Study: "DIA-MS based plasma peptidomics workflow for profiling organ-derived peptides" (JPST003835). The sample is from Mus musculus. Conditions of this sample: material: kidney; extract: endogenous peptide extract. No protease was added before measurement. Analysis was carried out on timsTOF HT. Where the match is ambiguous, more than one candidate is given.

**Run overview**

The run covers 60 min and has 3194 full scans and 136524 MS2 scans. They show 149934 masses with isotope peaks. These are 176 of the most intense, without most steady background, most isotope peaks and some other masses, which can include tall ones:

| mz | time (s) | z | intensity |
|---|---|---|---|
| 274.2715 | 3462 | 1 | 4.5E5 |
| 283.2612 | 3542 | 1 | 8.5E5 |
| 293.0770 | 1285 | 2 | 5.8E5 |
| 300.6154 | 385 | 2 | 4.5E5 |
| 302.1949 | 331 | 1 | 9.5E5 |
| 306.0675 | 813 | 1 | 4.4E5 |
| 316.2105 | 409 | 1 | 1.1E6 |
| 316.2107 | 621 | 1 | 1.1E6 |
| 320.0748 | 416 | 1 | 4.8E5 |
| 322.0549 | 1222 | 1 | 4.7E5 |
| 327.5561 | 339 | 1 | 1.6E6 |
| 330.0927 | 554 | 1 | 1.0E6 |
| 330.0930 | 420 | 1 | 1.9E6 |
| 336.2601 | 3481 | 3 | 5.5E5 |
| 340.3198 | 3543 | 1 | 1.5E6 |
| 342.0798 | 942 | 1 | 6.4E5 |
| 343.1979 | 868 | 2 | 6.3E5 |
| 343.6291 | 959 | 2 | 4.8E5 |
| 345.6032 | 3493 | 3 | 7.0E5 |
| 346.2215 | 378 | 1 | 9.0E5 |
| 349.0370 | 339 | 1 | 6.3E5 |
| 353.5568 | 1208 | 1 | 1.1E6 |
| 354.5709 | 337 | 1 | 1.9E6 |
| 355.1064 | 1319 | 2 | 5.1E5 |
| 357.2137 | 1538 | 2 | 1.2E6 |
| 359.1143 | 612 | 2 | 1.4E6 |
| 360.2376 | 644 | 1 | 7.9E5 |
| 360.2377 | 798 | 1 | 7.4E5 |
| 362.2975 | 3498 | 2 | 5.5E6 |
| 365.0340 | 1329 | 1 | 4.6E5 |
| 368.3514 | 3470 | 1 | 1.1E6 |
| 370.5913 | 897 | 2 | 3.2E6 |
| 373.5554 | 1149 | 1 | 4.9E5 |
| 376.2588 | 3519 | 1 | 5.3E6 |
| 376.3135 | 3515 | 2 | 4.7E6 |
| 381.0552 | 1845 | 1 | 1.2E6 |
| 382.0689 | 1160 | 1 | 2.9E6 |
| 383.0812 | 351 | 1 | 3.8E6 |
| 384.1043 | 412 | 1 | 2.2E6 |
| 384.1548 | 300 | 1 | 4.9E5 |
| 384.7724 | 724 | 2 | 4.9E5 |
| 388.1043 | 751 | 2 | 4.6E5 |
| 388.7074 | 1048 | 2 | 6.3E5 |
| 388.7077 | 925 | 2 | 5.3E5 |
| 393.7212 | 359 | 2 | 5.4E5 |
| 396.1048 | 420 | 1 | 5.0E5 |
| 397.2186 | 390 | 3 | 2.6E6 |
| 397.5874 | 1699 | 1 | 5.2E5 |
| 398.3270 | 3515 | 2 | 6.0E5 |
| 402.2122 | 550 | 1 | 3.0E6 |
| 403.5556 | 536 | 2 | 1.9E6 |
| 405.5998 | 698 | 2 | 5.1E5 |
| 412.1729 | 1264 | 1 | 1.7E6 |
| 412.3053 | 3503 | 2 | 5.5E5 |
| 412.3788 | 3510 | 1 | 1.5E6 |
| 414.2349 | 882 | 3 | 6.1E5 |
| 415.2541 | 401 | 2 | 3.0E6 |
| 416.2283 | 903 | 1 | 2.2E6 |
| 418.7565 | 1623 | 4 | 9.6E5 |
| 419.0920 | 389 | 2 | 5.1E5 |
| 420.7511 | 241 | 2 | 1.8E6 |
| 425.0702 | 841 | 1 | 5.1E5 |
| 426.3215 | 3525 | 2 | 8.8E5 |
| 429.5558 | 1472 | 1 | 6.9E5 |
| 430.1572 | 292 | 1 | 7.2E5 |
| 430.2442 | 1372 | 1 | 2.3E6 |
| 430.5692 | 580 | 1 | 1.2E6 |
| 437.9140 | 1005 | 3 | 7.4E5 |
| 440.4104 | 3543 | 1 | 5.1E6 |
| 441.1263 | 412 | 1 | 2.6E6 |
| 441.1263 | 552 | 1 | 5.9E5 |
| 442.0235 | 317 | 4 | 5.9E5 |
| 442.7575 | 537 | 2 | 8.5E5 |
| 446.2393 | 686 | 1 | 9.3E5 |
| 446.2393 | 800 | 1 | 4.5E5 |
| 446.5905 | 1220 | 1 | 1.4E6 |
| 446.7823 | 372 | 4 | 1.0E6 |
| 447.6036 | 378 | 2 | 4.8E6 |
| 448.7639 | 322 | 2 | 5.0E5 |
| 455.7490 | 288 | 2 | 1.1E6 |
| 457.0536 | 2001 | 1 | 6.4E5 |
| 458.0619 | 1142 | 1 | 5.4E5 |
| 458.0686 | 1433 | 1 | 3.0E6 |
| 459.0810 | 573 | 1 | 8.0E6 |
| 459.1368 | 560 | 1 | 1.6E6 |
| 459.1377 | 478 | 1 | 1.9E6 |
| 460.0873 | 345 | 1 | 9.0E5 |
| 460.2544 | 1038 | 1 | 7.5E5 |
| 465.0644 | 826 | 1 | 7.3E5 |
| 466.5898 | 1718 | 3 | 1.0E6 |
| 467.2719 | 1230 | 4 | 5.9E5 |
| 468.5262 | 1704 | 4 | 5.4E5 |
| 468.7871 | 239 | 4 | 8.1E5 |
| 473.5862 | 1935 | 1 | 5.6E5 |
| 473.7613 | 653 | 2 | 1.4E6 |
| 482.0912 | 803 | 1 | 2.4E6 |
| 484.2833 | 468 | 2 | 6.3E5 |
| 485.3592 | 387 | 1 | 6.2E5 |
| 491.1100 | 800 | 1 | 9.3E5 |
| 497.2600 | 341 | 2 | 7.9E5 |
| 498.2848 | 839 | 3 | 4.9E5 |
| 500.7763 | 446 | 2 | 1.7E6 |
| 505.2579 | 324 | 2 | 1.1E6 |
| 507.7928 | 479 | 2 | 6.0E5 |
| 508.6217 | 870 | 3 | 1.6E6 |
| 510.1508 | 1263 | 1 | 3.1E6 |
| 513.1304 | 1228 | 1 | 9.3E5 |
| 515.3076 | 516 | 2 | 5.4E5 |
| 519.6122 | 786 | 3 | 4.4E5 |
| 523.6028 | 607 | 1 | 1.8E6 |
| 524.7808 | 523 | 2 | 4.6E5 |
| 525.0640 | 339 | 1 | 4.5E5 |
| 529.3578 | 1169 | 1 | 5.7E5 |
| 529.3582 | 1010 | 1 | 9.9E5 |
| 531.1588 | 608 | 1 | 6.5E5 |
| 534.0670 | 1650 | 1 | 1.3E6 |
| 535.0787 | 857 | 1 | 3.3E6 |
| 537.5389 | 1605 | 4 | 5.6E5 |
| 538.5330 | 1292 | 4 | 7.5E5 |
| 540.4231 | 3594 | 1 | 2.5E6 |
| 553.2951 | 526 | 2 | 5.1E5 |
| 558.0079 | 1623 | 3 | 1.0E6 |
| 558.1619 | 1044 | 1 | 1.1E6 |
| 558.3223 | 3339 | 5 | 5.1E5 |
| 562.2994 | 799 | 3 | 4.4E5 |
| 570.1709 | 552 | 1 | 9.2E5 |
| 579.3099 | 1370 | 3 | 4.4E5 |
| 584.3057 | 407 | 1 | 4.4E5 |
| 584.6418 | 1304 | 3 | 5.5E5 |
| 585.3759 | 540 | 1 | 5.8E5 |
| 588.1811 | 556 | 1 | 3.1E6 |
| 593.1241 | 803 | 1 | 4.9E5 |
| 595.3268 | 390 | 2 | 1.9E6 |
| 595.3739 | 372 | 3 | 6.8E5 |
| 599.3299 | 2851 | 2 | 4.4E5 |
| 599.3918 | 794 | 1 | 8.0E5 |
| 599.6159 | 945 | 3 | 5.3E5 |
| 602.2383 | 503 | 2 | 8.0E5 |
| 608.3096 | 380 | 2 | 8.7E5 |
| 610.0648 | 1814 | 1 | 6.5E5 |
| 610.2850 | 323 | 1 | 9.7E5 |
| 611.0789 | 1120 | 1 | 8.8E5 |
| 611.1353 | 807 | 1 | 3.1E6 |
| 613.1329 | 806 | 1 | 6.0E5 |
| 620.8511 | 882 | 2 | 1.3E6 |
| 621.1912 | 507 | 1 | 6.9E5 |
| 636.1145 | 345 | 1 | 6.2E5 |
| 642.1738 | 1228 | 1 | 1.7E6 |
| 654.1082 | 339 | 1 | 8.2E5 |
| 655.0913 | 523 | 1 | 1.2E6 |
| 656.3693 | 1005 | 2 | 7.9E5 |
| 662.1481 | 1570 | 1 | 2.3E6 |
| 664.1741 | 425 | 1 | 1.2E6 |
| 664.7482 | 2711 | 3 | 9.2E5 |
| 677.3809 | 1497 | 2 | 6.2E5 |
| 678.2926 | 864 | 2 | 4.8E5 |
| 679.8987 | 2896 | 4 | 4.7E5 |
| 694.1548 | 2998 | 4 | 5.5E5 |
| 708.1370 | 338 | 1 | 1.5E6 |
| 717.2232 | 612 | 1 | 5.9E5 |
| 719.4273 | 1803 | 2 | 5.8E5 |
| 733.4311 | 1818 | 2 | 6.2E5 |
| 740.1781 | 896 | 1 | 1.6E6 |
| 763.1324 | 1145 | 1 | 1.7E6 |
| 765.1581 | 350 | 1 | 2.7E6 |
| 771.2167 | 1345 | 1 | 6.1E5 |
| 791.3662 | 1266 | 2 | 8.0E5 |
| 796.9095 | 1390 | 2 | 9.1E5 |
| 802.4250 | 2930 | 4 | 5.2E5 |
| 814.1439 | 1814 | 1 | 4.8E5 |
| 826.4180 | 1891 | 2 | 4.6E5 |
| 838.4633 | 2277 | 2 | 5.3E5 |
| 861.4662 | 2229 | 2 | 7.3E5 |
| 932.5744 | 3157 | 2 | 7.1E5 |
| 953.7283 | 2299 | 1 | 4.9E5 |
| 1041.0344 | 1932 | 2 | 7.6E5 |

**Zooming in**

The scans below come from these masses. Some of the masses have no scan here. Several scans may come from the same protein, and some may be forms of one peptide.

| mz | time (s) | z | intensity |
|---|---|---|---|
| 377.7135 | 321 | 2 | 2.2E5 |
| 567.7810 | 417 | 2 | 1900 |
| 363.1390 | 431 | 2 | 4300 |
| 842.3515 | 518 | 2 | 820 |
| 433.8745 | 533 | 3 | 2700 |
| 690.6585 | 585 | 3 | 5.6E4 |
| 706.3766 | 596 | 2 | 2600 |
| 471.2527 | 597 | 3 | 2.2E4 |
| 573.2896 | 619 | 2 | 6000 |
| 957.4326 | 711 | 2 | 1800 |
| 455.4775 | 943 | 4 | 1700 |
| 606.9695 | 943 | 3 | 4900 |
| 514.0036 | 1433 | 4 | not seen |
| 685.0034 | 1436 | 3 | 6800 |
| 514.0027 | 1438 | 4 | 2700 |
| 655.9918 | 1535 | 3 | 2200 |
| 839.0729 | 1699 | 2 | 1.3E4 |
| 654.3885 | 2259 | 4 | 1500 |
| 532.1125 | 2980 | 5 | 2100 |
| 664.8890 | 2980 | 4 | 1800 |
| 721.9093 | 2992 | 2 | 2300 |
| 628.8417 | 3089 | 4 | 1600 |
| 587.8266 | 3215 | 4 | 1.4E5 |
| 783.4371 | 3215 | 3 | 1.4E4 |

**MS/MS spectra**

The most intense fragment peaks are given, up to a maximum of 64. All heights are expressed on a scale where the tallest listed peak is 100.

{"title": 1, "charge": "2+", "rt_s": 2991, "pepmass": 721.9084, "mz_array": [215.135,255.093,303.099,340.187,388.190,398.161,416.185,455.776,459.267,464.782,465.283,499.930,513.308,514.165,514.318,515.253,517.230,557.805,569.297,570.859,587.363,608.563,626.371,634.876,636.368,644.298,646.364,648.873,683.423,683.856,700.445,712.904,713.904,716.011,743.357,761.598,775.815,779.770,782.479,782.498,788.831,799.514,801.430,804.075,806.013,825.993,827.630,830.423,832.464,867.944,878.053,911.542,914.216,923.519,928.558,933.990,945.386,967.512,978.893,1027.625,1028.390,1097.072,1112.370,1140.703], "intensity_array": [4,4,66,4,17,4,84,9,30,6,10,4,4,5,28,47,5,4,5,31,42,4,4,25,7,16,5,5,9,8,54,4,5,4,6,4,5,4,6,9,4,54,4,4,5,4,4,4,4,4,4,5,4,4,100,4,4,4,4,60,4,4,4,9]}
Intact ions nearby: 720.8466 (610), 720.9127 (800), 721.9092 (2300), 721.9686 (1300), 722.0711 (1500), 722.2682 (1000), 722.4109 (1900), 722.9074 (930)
Annotated peaks: b2 303.10, a3 388.19, b3 416.19, y8-H2O²⁺ 455.78, y4 459.27, y8²⁺ 464.78, y9²⁺ 514.32, b4 515.25, y10²⁺ 570.86, y5 587.36, y11-H2O²⁺ 626.37, b5 644.30, b11²⁺ 648.87, y6-NH3 683.42, y6 700.45, parent-H2O²⁺ 712.90, y7 799.51, y8 928.56, b8-NH3 967.51, y9 1027.63, y10 1140.70
What it could be:
  (+42.01)-MELVEVLKRGVQ [0.99]

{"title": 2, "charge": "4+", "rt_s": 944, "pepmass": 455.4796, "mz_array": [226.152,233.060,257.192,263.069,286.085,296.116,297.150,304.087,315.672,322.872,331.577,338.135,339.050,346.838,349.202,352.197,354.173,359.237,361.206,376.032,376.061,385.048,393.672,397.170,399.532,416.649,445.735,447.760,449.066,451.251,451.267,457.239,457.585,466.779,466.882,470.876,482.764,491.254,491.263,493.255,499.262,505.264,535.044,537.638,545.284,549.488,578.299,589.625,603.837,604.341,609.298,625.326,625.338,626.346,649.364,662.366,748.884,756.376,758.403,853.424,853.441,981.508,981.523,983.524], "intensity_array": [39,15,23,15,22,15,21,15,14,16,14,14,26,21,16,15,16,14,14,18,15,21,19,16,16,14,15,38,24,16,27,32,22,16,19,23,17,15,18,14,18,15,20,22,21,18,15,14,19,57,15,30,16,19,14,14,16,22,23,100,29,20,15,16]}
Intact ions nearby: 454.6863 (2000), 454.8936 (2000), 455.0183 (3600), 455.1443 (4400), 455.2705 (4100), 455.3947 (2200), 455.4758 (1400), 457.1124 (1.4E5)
Annotated peaks: int(SSY) 338.14, y3 451.27, y11³⁺ 457.24, y8²⁺ 491.26, y13³⁺ 505.26, y10²⁺ 603.84, y5 625.33, y13-NH3²⁺ 748.88, y6 756.38, y7 853.42, y8 981.52
What it could be:
  SSMGSYPKKPMSSYLR [0.99]

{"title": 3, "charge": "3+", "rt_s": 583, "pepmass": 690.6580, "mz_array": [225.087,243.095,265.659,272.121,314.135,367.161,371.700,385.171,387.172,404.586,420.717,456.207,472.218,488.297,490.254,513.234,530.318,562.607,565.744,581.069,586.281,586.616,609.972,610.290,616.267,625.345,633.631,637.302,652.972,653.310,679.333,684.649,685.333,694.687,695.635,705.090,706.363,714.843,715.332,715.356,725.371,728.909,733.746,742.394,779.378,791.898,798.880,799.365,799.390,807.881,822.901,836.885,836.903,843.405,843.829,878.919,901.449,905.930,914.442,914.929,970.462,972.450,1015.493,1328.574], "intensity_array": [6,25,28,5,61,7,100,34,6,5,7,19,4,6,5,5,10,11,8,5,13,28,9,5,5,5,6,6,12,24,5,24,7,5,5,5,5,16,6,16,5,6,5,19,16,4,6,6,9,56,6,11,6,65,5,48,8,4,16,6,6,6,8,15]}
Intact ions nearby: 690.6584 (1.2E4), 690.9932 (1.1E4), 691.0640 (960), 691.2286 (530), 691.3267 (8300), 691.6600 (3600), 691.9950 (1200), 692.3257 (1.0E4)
Annotated peaks: b2-H2O 225.09, b2 243.10, y5²⁺ 265.66, b3 314.14, b4-H2O 367.16, y7²⁺ 371.70, b4 385.17, b5 456.21, b6 513.23, y5 530.32, y18³⁺ 586.28, y20³⁺ 652.97, y20³⁺ iso1 653.31, y13²⁺ 679.33, parent-H2O³⁺ 684.65, y14²⁺ 714.84, y7-NH3 725.37, y7 742.39, y15²⁺ 779.38, y16-H2O²⁺ 798.88, y16-NH3²⁺ 799.37, y16²⁺ 807.88, y17²⁺ 843.41, y18²⁺ 878.92, y19-NH3²⁺ 905.93, y19²⁺ 914.44, y20-NH3²⁺ 970.46, b14 1328.57
What it could be:
  (+42.01)-AEAAAGEAGASERDPDAGRAR [0.90]

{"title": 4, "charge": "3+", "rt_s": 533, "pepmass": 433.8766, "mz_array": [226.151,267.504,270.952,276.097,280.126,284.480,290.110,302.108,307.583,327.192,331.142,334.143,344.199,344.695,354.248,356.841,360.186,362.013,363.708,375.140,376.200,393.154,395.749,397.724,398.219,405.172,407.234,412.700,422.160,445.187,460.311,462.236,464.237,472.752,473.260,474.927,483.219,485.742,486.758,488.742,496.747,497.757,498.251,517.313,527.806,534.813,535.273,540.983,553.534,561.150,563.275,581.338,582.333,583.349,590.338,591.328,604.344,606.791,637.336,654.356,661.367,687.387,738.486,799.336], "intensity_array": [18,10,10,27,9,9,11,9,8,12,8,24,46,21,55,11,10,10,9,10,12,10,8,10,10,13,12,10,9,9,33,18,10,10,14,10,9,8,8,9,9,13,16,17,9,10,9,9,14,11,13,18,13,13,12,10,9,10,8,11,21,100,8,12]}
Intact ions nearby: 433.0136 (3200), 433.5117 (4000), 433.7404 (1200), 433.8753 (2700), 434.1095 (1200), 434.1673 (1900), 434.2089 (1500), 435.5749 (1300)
Against scan 2, the neutral mass is about 519.28 Da lighter. Shifted by that mass, divided by the ion's charge: that scan's y7 to 334.14 (y3 here), y8 to 462.24 (y4 here), y10²⁺ to 344.20 (y6²⁺ here).
Annotated peaks: y3 334.14, y6²⁺ 344.20, int(PKK) 354.25, y4 462.24, y9²⁺ 497.76, int(YPKK) 517.31, y10²⁺ 563.28, y5 590.34, y11²⁺ 606.79, y6 687.39
What it could be:
  SSMGSYPKKPMS [0.99]

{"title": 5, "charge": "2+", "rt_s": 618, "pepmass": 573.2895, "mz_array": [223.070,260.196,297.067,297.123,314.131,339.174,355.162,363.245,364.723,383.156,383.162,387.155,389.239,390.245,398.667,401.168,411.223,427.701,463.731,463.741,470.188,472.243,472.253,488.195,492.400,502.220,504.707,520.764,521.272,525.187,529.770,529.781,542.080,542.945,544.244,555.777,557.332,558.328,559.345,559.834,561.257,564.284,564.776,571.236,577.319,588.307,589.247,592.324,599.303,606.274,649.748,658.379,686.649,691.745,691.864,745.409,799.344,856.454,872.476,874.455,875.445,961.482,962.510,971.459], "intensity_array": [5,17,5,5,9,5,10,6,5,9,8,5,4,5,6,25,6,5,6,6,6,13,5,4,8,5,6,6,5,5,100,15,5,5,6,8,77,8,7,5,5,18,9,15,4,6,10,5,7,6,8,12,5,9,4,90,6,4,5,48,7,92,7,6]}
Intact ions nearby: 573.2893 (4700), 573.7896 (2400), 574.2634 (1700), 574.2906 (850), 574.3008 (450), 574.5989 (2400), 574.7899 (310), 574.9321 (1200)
Annotated peaks: y2 260.20, b4-H2O 383.16, y3 389.24, b4 401.17, int(PAEL) 411.22, b5-H2O 470.19, y9-H2O²⁺ 472.24, b5 488.20, y10-H2O²⁺ 520.76, y10²⁺ 529.77, y5 557.33, parent-H2O²⁺ 564.28, parent-NH3²⁺ 564.78, b6-H2O 571.24, b6 589.25, y6 658.38, y7 745.41, y8-H2O 856.45, y8 874.46, y9 961.48
What it could be:
  SPSESTPAELK [0.99]

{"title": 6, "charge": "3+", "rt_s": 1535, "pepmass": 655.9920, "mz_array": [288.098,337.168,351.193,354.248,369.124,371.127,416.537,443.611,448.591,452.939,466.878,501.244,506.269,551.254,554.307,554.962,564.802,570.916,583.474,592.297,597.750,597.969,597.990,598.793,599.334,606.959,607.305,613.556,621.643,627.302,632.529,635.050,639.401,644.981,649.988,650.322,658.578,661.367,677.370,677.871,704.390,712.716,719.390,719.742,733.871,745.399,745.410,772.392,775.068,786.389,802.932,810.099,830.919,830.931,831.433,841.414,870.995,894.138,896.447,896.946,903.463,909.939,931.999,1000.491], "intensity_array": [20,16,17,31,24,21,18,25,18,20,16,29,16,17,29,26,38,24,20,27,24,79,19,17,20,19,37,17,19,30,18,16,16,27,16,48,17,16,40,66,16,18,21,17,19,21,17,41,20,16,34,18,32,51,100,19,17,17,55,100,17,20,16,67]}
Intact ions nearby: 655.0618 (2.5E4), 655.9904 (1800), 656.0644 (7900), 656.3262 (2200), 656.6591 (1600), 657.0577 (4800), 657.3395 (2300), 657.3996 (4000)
Relative to scan 2, the neutral mass is about 147.06 Da heavier. Moved by the same mass, divided by the ion's charge: scan 2's y5 to 772.39 (y6 here), y7 to 1000.49 (y8 here), y8²⁺ to 564.80 (y9²⁺ here), y10²⁺ to 677.37 (y11²⁺ here).
Annotated peaks: b3-H2O 288.10, int(PKK) 354.25, y9²⁺ 564.80, y15³⁺ 597.97, parent-H2O³⁺ 649.99, parent-NH3³⁺ 650.32, y11²⁺ 677.37, y6 772.39, y14²⁺ 830.93, y14²⁺ iso1 831.43, y15²⁺ 896.45, y15²⁺ iso1 896.95, y8 1000.49
What it could be:
  SSMGSYPKKPMSSYLRF [0.90]

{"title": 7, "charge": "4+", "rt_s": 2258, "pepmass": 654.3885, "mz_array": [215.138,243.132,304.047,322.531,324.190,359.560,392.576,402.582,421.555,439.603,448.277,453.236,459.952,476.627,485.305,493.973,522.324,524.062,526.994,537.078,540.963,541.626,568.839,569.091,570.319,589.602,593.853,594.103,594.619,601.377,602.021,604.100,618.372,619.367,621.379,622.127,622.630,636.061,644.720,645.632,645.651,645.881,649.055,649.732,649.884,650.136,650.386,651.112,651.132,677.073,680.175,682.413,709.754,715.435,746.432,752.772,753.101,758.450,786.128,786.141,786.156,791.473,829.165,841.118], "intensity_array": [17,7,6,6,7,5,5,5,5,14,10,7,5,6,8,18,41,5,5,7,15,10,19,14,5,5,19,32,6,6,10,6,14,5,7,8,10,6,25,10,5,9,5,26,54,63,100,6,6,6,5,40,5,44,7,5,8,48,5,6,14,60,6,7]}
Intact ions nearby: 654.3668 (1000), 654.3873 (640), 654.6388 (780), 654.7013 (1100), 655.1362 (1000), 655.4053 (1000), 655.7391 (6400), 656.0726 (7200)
Annotated peaks: a2 215.14, b2 243.13, b3-H2O 324.19, b4-H2O 453.24, y11²⁺ 568.84, y21⁴⁺ 569.09, b5 570.32, y22⁴⁺ 593.85, y22⁴⁺ iso1 594.10, y17³⁺ 602.02, y12²⁺ 618.37, y23⁴⁺ 622.13, y18³⁺ 644.72, parent-H2O⁴⁺ 649.88, parent-NH3⁴⁺ 650.14, parent-NH3⁴⁺ iso1 650.39, y20³⁺ 715.44, y14²⁺ 746.43, y21³⁺ 758.45, y22³⁺ 791.47, y23³⁺ 829.17
What it could be:
  ELVEVLKRGVQQVTGHGGLRGLLR [0.90]

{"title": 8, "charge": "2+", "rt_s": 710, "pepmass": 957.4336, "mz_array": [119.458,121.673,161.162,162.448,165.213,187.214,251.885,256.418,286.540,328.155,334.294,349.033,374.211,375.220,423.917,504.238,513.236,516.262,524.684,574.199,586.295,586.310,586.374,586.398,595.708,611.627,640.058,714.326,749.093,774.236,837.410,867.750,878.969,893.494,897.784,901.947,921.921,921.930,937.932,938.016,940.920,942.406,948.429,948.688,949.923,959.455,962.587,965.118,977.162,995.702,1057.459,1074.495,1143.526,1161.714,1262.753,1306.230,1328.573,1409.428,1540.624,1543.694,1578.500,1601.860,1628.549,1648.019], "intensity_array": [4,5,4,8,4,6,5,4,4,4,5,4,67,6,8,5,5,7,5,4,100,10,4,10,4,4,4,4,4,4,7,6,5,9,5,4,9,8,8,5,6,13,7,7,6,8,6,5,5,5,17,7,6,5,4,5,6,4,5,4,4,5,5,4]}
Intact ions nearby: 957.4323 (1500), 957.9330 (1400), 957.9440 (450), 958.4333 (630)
Annotated peaks: y4 374.21, b6 513.24, y6 586.30, parent-H2O²⁺ 948.43, b12 1057.46, b14 1328.57, b16 1540.62
What it could be:
  (+42.01)-AEAAAGEAGASERDPDAGRA [0.45]
  other [0.55]

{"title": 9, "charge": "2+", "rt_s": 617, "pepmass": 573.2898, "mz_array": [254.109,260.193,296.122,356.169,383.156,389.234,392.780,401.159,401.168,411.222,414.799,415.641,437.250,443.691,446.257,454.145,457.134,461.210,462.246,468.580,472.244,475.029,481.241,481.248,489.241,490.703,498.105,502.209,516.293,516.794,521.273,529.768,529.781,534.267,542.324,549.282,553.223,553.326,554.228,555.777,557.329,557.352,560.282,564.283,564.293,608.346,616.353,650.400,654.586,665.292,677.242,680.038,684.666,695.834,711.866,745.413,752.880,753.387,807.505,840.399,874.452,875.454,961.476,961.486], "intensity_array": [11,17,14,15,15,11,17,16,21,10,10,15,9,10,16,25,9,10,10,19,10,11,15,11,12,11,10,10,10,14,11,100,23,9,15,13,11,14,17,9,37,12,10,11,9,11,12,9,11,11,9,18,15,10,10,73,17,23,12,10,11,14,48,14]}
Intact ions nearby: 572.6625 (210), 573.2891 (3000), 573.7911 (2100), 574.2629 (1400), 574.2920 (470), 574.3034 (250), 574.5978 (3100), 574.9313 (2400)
Same precursor as scan 5 and at about the same time. Shared peaks include that scan's b4, y2, y3, y5, y7, y8, y9 and y10²⁺.
Annotated peaks: b3-H2O 254.11, y2 260.19, b4-H2O 383.16, y3 389.23, b4 401.17, int(PAEL) 411.22, y9-H2O²⁺ 472.24, y9²⁺ 481.25, y10²⁺ 529.77, y5 557.33, parent-H2O²⁺ 564.28, y7 745.41, y8 874.45, y9 961.49
What it could be:
  SPSESTPAELK [0.99]

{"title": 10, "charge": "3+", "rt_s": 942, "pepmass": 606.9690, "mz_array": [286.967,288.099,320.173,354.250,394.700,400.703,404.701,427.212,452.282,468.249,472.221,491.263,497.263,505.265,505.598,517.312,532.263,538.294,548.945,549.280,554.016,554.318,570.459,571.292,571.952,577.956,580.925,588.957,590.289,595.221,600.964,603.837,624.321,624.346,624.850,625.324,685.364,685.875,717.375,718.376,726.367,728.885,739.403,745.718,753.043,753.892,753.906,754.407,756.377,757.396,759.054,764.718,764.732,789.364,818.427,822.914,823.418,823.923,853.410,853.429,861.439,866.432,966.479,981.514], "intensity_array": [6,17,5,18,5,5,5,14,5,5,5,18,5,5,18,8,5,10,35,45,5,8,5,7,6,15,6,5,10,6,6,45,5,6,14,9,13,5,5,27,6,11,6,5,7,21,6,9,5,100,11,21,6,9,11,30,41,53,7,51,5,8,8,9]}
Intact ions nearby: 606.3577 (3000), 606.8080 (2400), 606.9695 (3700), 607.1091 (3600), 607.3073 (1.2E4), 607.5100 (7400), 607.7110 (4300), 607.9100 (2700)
The same neutral mass as scan 2, at another charge and at about the same time. The peaks in common include that scan's y5, y6, y7, y8, y8²⁺, y10²⁺ and y13³⁺.
Annotated peaks: b3-H2O 288.10, int(PKK) 354.25, y7²⁺ 427.21, y8²⁺ 491.26, y13³⁺ 505.27, int(YPKK) 517.31, b10²⁺ 532.26, y4 538.29, y14³⁺ 548.95, y14³⁺ iso1 549.28, y15³⁺ 577.96, b6-H2O 595.22, parent-H2O³⁺ 600.96, y10²⁺ 603.84, y5 625.32, y11²⁺ 685.36, y12²⁺ 728.89, y6 756.38, y13²⁺ 757.40, y14²⁺ 822.91, y14²⁺ iso1 823.42, y14²⁺ iso2 823.92, y7 853.43, y15²⁺ 866.43, b9 966.48, y8 981.51
What it could be:
  SSMGSYPKKPMSSYLR [0.99]

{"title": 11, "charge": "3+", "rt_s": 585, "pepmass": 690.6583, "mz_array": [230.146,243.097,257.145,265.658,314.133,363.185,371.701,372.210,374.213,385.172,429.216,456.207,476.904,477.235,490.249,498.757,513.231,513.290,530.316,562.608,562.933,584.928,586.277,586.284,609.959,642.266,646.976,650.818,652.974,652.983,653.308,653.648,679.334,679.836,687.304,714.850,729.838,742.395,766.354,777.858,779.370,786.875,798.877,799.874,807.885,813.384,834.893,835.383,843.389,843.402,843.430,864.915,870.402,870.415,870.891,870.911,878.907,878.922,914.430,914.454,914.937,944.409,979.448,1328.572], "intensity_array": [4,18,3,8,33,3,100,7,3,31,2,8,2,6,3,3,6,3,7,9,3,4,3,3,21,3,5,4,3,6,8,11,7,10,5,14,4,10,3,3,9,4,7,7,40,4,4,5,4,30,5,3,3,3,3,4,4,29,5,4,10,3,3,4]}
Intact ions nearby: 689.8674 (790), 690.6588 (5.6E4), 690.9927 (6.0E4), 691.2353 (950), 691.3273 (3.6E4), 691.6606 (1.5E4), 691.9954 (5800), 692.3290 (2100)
Same precursor as scan 3 and at about the same time. The peaks in common include that scan's y14²⁺, y15²⁺, y16²⁺, y17²⁺, y18²⁺, y18³⁺, y19²⁺ and y20³⁺.
Annotated peaks: y4²⁺ 230.15, b2 243.10, y5-NH3²⁺ 257.15, y5²⁺ 265.66, b3 314.13, y7-NH3²⁺ 363.19, y7²⁺ 371.70, b4 385.17, y8²⁺ 429.22, b5 456.21, y9-NH3²⁺ 498.76, b6 513.23, y5-NH3 513.29, y5 530.32, y18³⁺ 586.28, y19³⁺ 609.96, b7 642.27, y12²⁺ 650.82, y20³⁺ 652.97, y13²⁺ 679.33, y13²⁺ iso1 679.84, y14²⁺ 714.85, y7 742.40, y15²⁺ 779.37, y16-H2O²⁺ 798.88, y16²⁺ 807.89, y17-NH3²⁺ 834.89, y17²⁺ 843.40, y18-NH3²⁺ 870.40, y18-NH3²⁺ iso1 870.91, y18²⁺ 878.92, y19²⁺ 914.43, b14 1328.57
What it could be:
  (+42.01)-AEAAAGEAGASERDPDAGRAR [0.99]

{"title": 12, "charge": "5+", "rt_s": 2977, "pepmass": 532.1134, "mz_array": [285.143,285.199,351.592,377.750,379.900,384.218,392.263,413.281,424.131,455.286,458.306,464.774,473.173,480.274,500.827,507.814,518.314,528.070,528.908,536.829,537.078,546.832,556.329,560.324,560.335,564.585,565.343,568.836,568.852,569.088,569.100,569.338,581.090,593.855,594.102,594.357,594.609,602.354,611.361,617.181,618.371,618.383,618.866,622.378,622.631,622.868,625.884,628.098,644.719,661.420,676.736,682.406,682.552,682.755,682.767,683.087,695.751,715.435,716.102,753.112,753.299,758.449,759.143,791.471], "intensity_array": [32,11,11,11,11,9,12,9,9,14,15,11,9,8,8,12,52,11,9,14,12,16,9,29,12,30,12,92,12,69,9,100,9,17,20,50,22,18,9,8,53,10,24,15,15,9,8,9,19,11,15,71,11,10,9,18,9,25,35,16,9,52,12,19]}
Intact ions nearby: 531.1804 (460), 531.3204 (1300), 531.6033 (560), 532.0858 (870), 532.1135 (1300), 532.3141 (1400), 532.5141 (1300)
Against scan 7, this peptide measures about 42.01 Da heavier. Shared peaks include scan 7's y11²⁺, y12²⁺, y18³⁺, y20³⁺, y21³⁺ and y22³⁺. Shifted by that mass: that scan's b2 to 285.14.
Annotated peaks: b2 285.14, b3 384.22, y4 458.31, y10²⁺ 518.31, b15³⁺ 560.32, y11²⁺ 568.84, y12²⁺ 618.37, y18³⁺ 644.72, y13²⁺ 682.41, y20³⁺ 715.44, y21³⁺ 758.45, y22³⁺ 791.47
What it could be:
  (+42.01)-ELVEVLKRGVQQVTGHGGLRGLLR [0.90]

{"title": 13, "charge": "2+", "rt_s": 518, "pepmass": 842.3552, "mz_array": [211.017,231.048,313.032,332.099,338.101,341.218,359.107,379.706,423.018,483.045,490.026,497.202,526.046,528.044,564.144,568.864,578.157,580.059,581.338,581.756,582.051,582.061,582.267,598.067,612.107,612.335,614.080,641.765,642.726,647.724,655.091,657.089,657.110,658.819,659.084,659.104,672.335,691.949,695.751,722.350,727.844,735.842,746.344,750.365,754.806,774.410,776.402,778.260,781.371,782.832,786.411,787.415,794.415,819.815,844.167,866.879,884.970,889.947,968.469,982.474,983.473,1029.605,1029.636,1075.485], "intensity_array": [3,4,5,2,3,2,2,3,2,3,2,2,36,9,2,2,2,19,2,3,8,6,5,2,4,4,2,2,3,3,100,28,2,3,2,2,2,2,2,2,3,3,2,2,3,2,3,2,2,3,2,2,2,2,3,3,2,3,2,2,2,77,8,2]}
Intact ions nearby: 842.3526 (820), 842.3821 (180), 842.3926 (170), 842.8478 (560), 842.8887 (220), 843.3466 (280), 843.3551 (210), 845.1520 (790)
Annotated peaks: -
What it could be: not identified

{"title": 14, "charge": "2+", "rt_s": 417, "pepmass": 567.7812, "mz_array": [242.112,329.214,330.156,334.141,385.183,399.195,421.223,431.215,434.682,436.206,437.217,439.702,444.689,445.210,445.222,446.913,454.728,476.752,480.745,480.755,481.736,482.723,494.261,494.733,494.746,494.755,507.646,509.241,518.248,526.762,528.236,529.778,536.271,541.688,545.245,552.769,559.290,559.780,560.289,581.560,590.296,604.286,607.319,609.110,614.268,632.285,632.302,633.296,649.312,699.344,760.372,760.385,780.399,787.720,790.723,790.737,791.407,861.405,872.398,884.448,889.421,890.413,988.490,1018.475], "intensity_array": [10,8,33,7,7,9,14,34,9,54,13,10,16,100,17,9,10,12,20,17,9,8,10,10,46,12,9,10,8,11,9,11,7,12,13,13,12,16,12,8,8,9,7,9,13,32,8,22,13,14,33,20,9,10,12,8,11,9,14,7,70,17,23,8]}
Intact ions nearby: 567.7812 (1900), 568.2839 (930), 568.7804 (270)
Annotated peaks: b2 330.16, b7-H2O²⁺ 436.21, b7²⁺ 445.21, b8²⁺ 494.75, b4 545.25, a5 604.29, b5-H2O 614.27, b5 632.29, b6 760.37, b7-NH3 872.40, b7 889.42, b8 988.49
What it could be:
  (+42.01)-MRNTSKEVQ [0.99]

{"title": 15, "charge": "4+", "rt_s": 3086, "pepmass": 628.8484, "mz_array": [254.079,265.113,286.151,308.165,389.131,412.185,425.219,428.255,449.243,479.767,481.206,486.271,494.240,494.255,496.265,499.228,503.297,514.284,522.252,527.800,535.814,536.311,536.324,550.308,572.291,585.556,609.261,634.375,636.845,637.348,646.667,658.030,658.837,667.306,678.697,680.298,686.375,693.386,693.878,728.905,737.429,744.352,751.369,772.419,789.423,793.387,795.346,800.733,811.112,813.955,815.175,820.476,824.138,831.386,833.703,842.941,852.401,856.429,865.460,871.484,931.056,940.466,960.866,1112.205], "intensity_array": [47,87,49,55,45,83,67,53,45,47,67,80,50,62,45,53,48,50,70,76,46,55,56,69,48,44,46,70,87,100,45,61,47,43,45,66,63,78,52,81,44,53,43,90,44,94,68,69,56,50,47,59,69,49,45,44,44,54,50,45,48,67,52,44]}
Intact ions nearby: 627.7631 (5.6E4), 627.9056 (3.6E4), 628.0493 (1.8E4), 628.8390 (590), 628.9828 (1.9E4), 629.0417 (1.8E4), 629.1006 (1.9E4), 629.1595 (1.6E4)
Annotated peaks: -
What it could be: not identified

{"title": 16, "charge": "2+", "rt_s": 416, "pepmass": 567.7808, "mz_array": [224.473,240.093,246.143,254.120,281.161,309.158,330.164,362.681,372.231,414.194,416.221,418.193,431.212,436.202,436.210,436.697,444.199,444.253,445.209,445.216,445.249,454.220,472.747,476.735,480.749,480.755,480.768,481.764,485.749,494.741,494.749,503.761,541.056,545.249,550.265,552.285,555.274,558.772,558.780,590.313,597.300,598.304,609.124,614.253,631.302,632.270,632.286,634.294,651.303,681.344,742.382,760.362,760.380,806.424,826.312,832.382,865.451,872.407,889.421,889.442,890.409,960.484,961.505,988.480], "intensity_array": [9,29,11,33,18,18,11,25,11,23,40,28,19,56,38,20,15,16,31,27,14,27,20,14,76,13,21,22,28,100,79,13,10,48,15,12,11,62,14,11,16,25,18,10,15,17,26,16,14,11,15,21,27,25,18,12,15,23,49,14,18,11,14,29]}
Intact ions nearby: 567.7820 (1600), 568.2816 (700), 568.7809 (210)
Same precursor as scan 14 and at about the same time. Shared peaks include that scan's b2, b4, b5, b6, b7, b7²⁺, b8 and b8²⁺.
Annotated peaks: y2 246.14, b2 330.16, b7-H2O²⁺ 436.21, b7-NH3²⁺ 436.70, b3 444.20, b7²⁺ 445.22, y8-NH3²⁺ 472.75, b8-H2O²⁺ 485.75, b8²⁺ 494.75, b4 545.25, parent-H2O²⁺ 558.78, y5 590.31, b5 632.29, b6 760.38, b7-NH3 872.41, b7 889.42, y8 961.51, b8 988.48
What it could be:
  (+42.01)-MRNTSKEVQ [0.99]

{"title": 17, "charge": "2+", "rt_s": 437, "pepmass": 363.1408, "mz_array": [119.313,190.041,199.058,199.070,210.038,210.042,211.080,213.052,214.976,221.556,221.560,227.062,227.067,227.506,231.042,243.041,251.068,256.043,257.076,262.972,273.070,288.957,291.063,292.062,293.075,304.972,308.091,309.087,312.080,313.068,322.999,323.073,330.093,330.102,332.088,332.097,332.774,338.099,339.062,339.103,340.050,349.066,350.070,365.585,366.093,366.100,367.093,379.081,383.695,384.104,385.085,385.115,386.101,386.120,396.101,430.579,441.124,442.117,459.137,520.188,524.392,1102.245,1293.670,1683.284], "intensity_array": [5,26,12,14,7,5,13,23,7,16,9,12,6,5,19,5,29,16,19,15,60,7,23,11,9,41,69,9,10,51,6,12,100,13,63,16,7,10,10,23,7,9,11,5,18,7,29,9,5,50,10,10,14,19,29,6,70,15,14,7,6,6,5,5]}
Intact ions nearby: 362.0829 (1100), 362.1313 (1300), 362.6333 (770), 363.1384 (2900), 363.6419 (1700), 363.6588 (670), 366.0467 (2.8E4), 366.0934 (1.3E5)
Annotated peaks: -
What it could be: no reliable match

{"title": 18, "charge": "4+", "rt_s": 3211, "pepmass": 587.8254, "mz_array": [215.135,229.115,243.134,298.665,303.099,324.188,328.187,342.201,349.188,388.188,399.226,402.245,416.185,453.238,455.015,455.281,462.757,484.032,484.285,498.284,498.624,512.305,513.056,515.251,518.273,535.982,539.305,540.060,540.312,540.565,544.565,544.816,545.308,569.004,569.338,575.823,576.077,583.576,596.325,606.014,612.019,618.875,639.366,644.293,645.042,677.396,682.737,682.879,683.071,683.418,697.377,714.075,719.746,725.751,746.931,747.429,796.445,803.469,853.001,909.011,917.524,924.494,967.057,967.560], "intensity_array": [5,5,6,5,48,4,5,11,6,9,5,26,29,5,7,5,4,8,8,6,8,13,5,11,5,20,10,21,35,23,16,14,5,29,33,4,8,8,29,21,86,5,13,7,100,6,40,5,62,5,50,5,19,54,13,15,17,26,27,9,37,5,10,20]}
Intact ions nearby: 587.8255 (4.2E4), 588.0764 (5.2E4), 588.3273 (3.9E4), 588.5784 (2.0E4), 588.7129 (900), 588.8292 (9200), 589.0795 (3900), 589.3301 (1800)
Relative to scan 1, the neutral mass is about 905.47 Da heavier. Shared peaks include that scan's b2, b3, b4 and b5. Moved by the same mass, divided by the ion's charge: that scan's y8²⁺ to 917.52 (y17²⁺ here), y9²⁺ to 967.06 (y18²⁺ here).
Annotated peaks: int(EL) 243.13, y6²⁺ 298.67, b2 303.10, int(VEV) 328.19, int(ELV) 342.20, y7²⁺ 349.19, a3 388.19, y4 402.25, b3 416.19, y9²⁺ 462.76, y18⁴⁺ 484.03, y18⁴⁺ iso1 484.29, y14³⁺ 498.28, y19⁴⁺ 512.31, b4 515.25, y10-NH3²⁺ 518.27, y15³⁺ 535.98, y5 539.31, y20⁴⁺ 544.57, y20⁴⁺ iso1 544.82, y16³⁺ 569.00, y16³⁺ iso1 569.34, parent-NH3⁴⁺ 583.58, y6 596.33, y17³⁺ 612.02, b5 644.29, y18³⁺ 645.04, y19³⁺ 682.74, y13²⁺ 682.88, y19³⁺ iso1 683.07, y7 697.38, y20³⁺ 725.75, y14²⁺ 746.93, y14²⁺ iso1 747.43, y8 796.45, y15²⁺ 803.47, y16²⁺ 853.00, y17-NH3²⁺ 909.01, y17²⁺ 917.52, y9 924.49, y18²⁺ 967.06, y18²⁺ iso1 967.56
What it could be:
  (+42.01)-MELVEVLKRGVQQVTGHGGLR [0.99]

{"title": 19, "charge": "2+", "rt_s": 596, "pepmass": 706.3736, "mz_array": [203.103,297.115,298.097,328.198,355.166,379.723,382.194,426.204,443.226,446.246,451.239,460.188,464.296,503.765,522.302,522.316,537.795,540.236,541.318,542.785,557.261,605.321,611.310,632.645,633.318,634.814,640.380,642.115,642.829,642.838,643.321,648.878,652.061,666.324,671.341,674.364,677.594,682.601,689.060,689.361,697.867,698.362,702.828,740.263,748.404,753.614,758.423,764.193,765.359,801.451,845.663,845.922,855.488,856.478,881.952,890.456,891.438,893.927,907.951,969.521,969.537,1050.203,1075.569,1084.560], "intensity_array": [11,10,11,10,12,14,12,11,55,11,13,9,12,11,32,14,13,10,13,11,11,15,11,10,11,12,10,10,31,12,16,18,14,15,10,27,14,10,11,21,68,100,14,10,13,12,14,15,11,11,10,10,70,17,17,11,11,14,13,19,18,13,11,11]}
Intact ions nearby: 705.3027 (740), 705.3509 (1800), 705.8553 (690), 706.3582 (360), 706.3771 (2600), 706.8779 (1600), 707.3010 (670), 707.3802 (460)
Annotated peaks: b3 328.20, y6²⁺ 379.72, b4-NH3 426.20, b4 443.23, y4 522.30, b10²⁺ 537.80, b5-NH3 540.24, y9²⁺ 542.79, b5 557.26, y11-H2O²⁺ 633.32, parent-NH3²⁺ 697.87, y6 758.42, y7 855.49, b8 890.46, y8 969.52, y9 1084.56
What it could be:
  KQADNPHVALYR [0.99]

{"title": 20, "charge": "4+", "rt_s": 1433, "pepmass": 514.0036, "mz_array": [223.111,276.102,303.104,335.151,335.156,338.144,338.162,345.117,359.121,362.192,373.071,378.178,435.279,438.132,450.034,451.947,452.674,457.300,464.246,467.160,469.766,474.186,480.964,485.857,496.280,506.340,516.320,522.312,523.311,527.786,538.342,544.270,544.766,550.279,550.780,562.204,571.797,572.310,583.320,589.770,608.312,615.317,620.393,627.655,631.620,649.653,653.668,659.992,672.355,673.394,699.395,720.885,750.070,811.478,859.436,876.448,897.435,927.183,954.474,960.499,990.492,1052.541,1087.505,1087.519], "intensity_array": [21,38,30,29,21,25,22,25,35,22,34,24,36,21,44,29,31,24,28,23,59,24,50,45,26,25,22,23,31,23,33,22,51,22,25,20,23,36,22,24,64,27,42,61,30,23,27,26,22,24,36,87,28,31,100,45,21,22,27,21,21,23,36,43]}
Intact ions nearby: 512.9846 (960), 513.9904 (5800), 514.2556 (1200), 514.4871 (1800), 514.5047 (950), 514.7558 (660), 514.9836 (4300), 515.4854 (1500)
Against scan 6, this peptide measures about 87.03 Da heavier. Shifted by that mass, divided by the ion's charge: scan 6's y6 to 859.44 (y7 here), y8 to 1087.52 (y9 here), y9²⁺ to 608.31 (y10²⁺ here), y11²⁺ to 720.89 (y12²⁺ here).
Annotated peaks: b4-H2O 345.12, y4 522.31, y9²⁺ 544.27, y10²⁺ 608.31, y11²⁺ 672.36, y12²⁺ 720.89, y7 859.44, y9 1087.52
What it could be:
  SSMGSYPKKPMSSYLRFS [0.90]

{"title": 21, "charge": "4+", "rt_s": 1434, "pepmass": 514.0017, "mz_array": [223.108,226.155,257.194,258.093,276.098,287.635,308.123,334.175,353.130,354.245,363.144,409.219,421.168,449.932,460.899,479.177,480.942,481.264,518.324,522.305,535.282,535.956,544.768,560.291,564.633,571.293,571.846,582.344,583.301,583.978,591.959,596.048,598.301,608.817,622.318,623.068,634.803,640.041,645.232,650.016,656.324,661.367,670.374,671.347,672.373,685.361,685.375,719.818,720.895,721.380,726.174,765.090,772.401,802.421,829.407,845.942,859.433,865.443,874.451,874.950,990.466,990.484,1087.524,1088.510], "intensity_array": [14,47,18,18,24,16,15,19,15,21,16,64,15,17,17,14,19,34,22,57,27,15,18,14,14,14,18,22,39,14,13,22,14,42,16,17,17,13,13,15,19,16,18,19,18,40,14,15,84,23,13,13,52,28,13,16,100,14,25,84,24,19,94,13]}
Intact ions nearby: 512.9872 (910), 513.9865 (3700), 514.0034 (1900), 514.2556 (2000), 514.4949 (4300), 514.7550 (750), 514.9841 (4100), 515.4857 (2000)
The same precursor as scan 20 and at about the same time. The peaks in common include scan 20's y4, y7, y9 and y12²⁺.
Annotated peaks: int(PK) 226.16, int(GSY) 308.12, y3 409.22, y4 522.31, y13³⁺ 535.28, int(PKKPM) 582.34, y15³⁺ 583.30, y11²⁺ 672.37, y5 685.36, y12²⁺ 720.90, y6 772.40, y13²⁺ 802.42, y14²⁺ 845.94, y7 859.43, y15-H2O²⁺ 865.44, y15²⁺ 874.45, y8 990.47, y9 1087.52
What it could be:
  SSMGSYPKKPMSSYLRFS [0.99]

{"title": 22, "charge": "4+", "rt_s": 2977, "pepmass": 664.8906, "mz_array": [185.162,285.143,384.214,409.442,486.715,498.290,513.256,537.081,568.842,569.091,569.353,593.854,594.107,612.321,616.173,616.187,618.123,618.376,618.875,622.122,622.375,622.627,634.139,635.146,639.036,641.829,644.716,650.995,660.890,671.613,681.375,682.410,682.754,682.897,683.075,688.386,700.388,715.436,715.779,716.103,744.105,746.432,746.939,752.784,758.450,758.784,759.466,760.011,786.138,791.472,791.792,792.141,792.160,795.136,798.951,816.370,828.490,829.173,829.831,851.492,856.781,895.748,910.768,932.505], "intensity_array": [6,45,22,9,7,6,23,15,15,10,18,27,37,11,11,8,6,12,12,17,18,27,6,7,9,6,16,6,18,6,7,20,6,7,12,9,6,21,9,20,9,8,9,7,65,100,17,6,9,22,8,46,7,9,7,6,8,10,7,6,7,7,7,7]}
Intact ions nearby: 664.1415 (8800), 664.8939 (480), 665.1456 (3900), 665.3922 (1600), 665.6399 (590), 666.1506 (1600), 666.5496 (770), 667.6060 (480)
Same neutral mass as scan 12, at another charge and at about the same time. Recurring here: scan 12's b3, y11²⁺, y12²⁺, y13²⁺, y18³⁺, y20³⁺, y21³⁺ and y22³⁺.
Annotated peaks: b2 285.14, b3 384.21, b4 513.26, y11²⁺ 568.84, y21⁴⁺ 569.09, y22⁴⁺ 593.85, y22⁴⁺ iso1 594.11, b5 612.32, y12²⁺ 618.38, y12²⁺ iso1 618.88, y18³⁺ 644.72, y13²⁺ 682.41, y20³⁺ 715.44, y14²⁺ 746.43, y14²⁺ iso1 746.94, y21³⁺ 758.45, y21³⁺ iso1 758.78, y22³⁺ 791.47, y23³⁺ 829.17
What it could be:
  (+42.01)-ELVEVLKRGVQQVTGHGGLRGLLR [0.90]

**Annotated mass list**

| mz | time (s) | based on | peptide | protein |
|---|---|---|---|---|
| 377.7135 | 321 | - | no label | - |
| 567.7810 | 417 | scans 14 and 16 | (+42.01)-MRNTSKEVQ | Gm11992 |
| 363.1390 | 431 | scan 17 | no label | - |
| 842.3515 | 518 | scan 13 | no label | - |
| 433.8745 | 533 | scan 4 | SSMGSYPKKPMS | Tfam |
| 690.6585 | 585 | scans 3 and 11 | (+42.01)-AEAAAGEAGASERDPDAGRAR | Agps |
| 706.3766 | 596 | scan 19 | KQADNPHVALYR | Hyou1 |
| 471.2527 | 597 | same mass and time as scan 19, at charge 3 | KQADNPHVALYR | Hyou1 |
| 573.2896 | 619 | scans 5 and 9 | SPSESTPAELK | Gm11992 |
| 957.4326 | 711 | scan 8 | (+42.01)-AEAAAGEAGASERDPDAGRA (only a guess) | Agps, if the peptide is right |
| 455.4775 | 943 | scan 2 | SSMGSYPKKPMSSYLR | Tfam |
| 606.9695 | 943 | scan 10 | SSMGSYPKKPMSSYLR | Tfam |
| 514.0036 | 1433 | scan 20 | SSMGSYPKKPMSSYLRFS | Tfam |
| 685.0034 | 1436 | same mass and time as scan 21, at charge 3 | SSMGSYPKKPMSSYLRFS | Tfam |
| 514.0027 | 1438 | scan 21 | SSMGSYPKKPMSSYLRFS | Tfam |
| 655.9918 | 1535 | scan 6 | SSMGSYPKKPMSSYLRF | Tfam |
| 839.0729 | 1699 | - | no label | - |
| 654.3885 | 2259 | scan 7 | ELVEVLKRGVQQVTGHGGLRGLLR | Ndufa12 |
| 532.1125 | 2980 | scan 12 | (+42.01)-ELVEVLKRGVQQVTGHGGLRGLLR | Ndufa12 |
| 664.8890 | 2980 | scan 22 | (+42.01)-ELVEVLKRGVQQVTGHGGLRGLLR | Ndufa12 |
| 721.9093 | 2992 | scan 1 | (+42.01)-MELVEVLKRGVQ | Ndufa12 |
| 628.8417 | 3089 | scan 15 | no label | - |
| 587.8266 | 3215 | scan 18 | (+42.01)-MELVEVLKRGVQQVTGHGGLR | Ndufa12 |
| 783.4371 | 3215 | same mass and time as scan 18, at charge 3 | (+42.01)-MELVEVLKRGVQQVTGHGGLR | Ndufa12 |

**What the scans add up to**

- Scans 1, 7, 12, 18 and 22: 3 peptides of NADH dehydrogenase [ubiquinone] 1 alpha subcomplex subunit 12 (Ndufa12, Q7TMF3). These scans cover residues 1-25 of its 145 residues.
- Scans 2, 4, 6, 10, 20 and 21: 4 peptides of Transcription factor A, mitochondrial (Tfam, P40630). These scans cover residues 43-60 of its 243 residues.
- Scans 5, 9, 14 and 16: 2 peptides of Uncharacterized protein C7orf57 homolog (Gm11992, Q5SS90). These scans cover residues 1-9 and 281-291 of its 291 residues.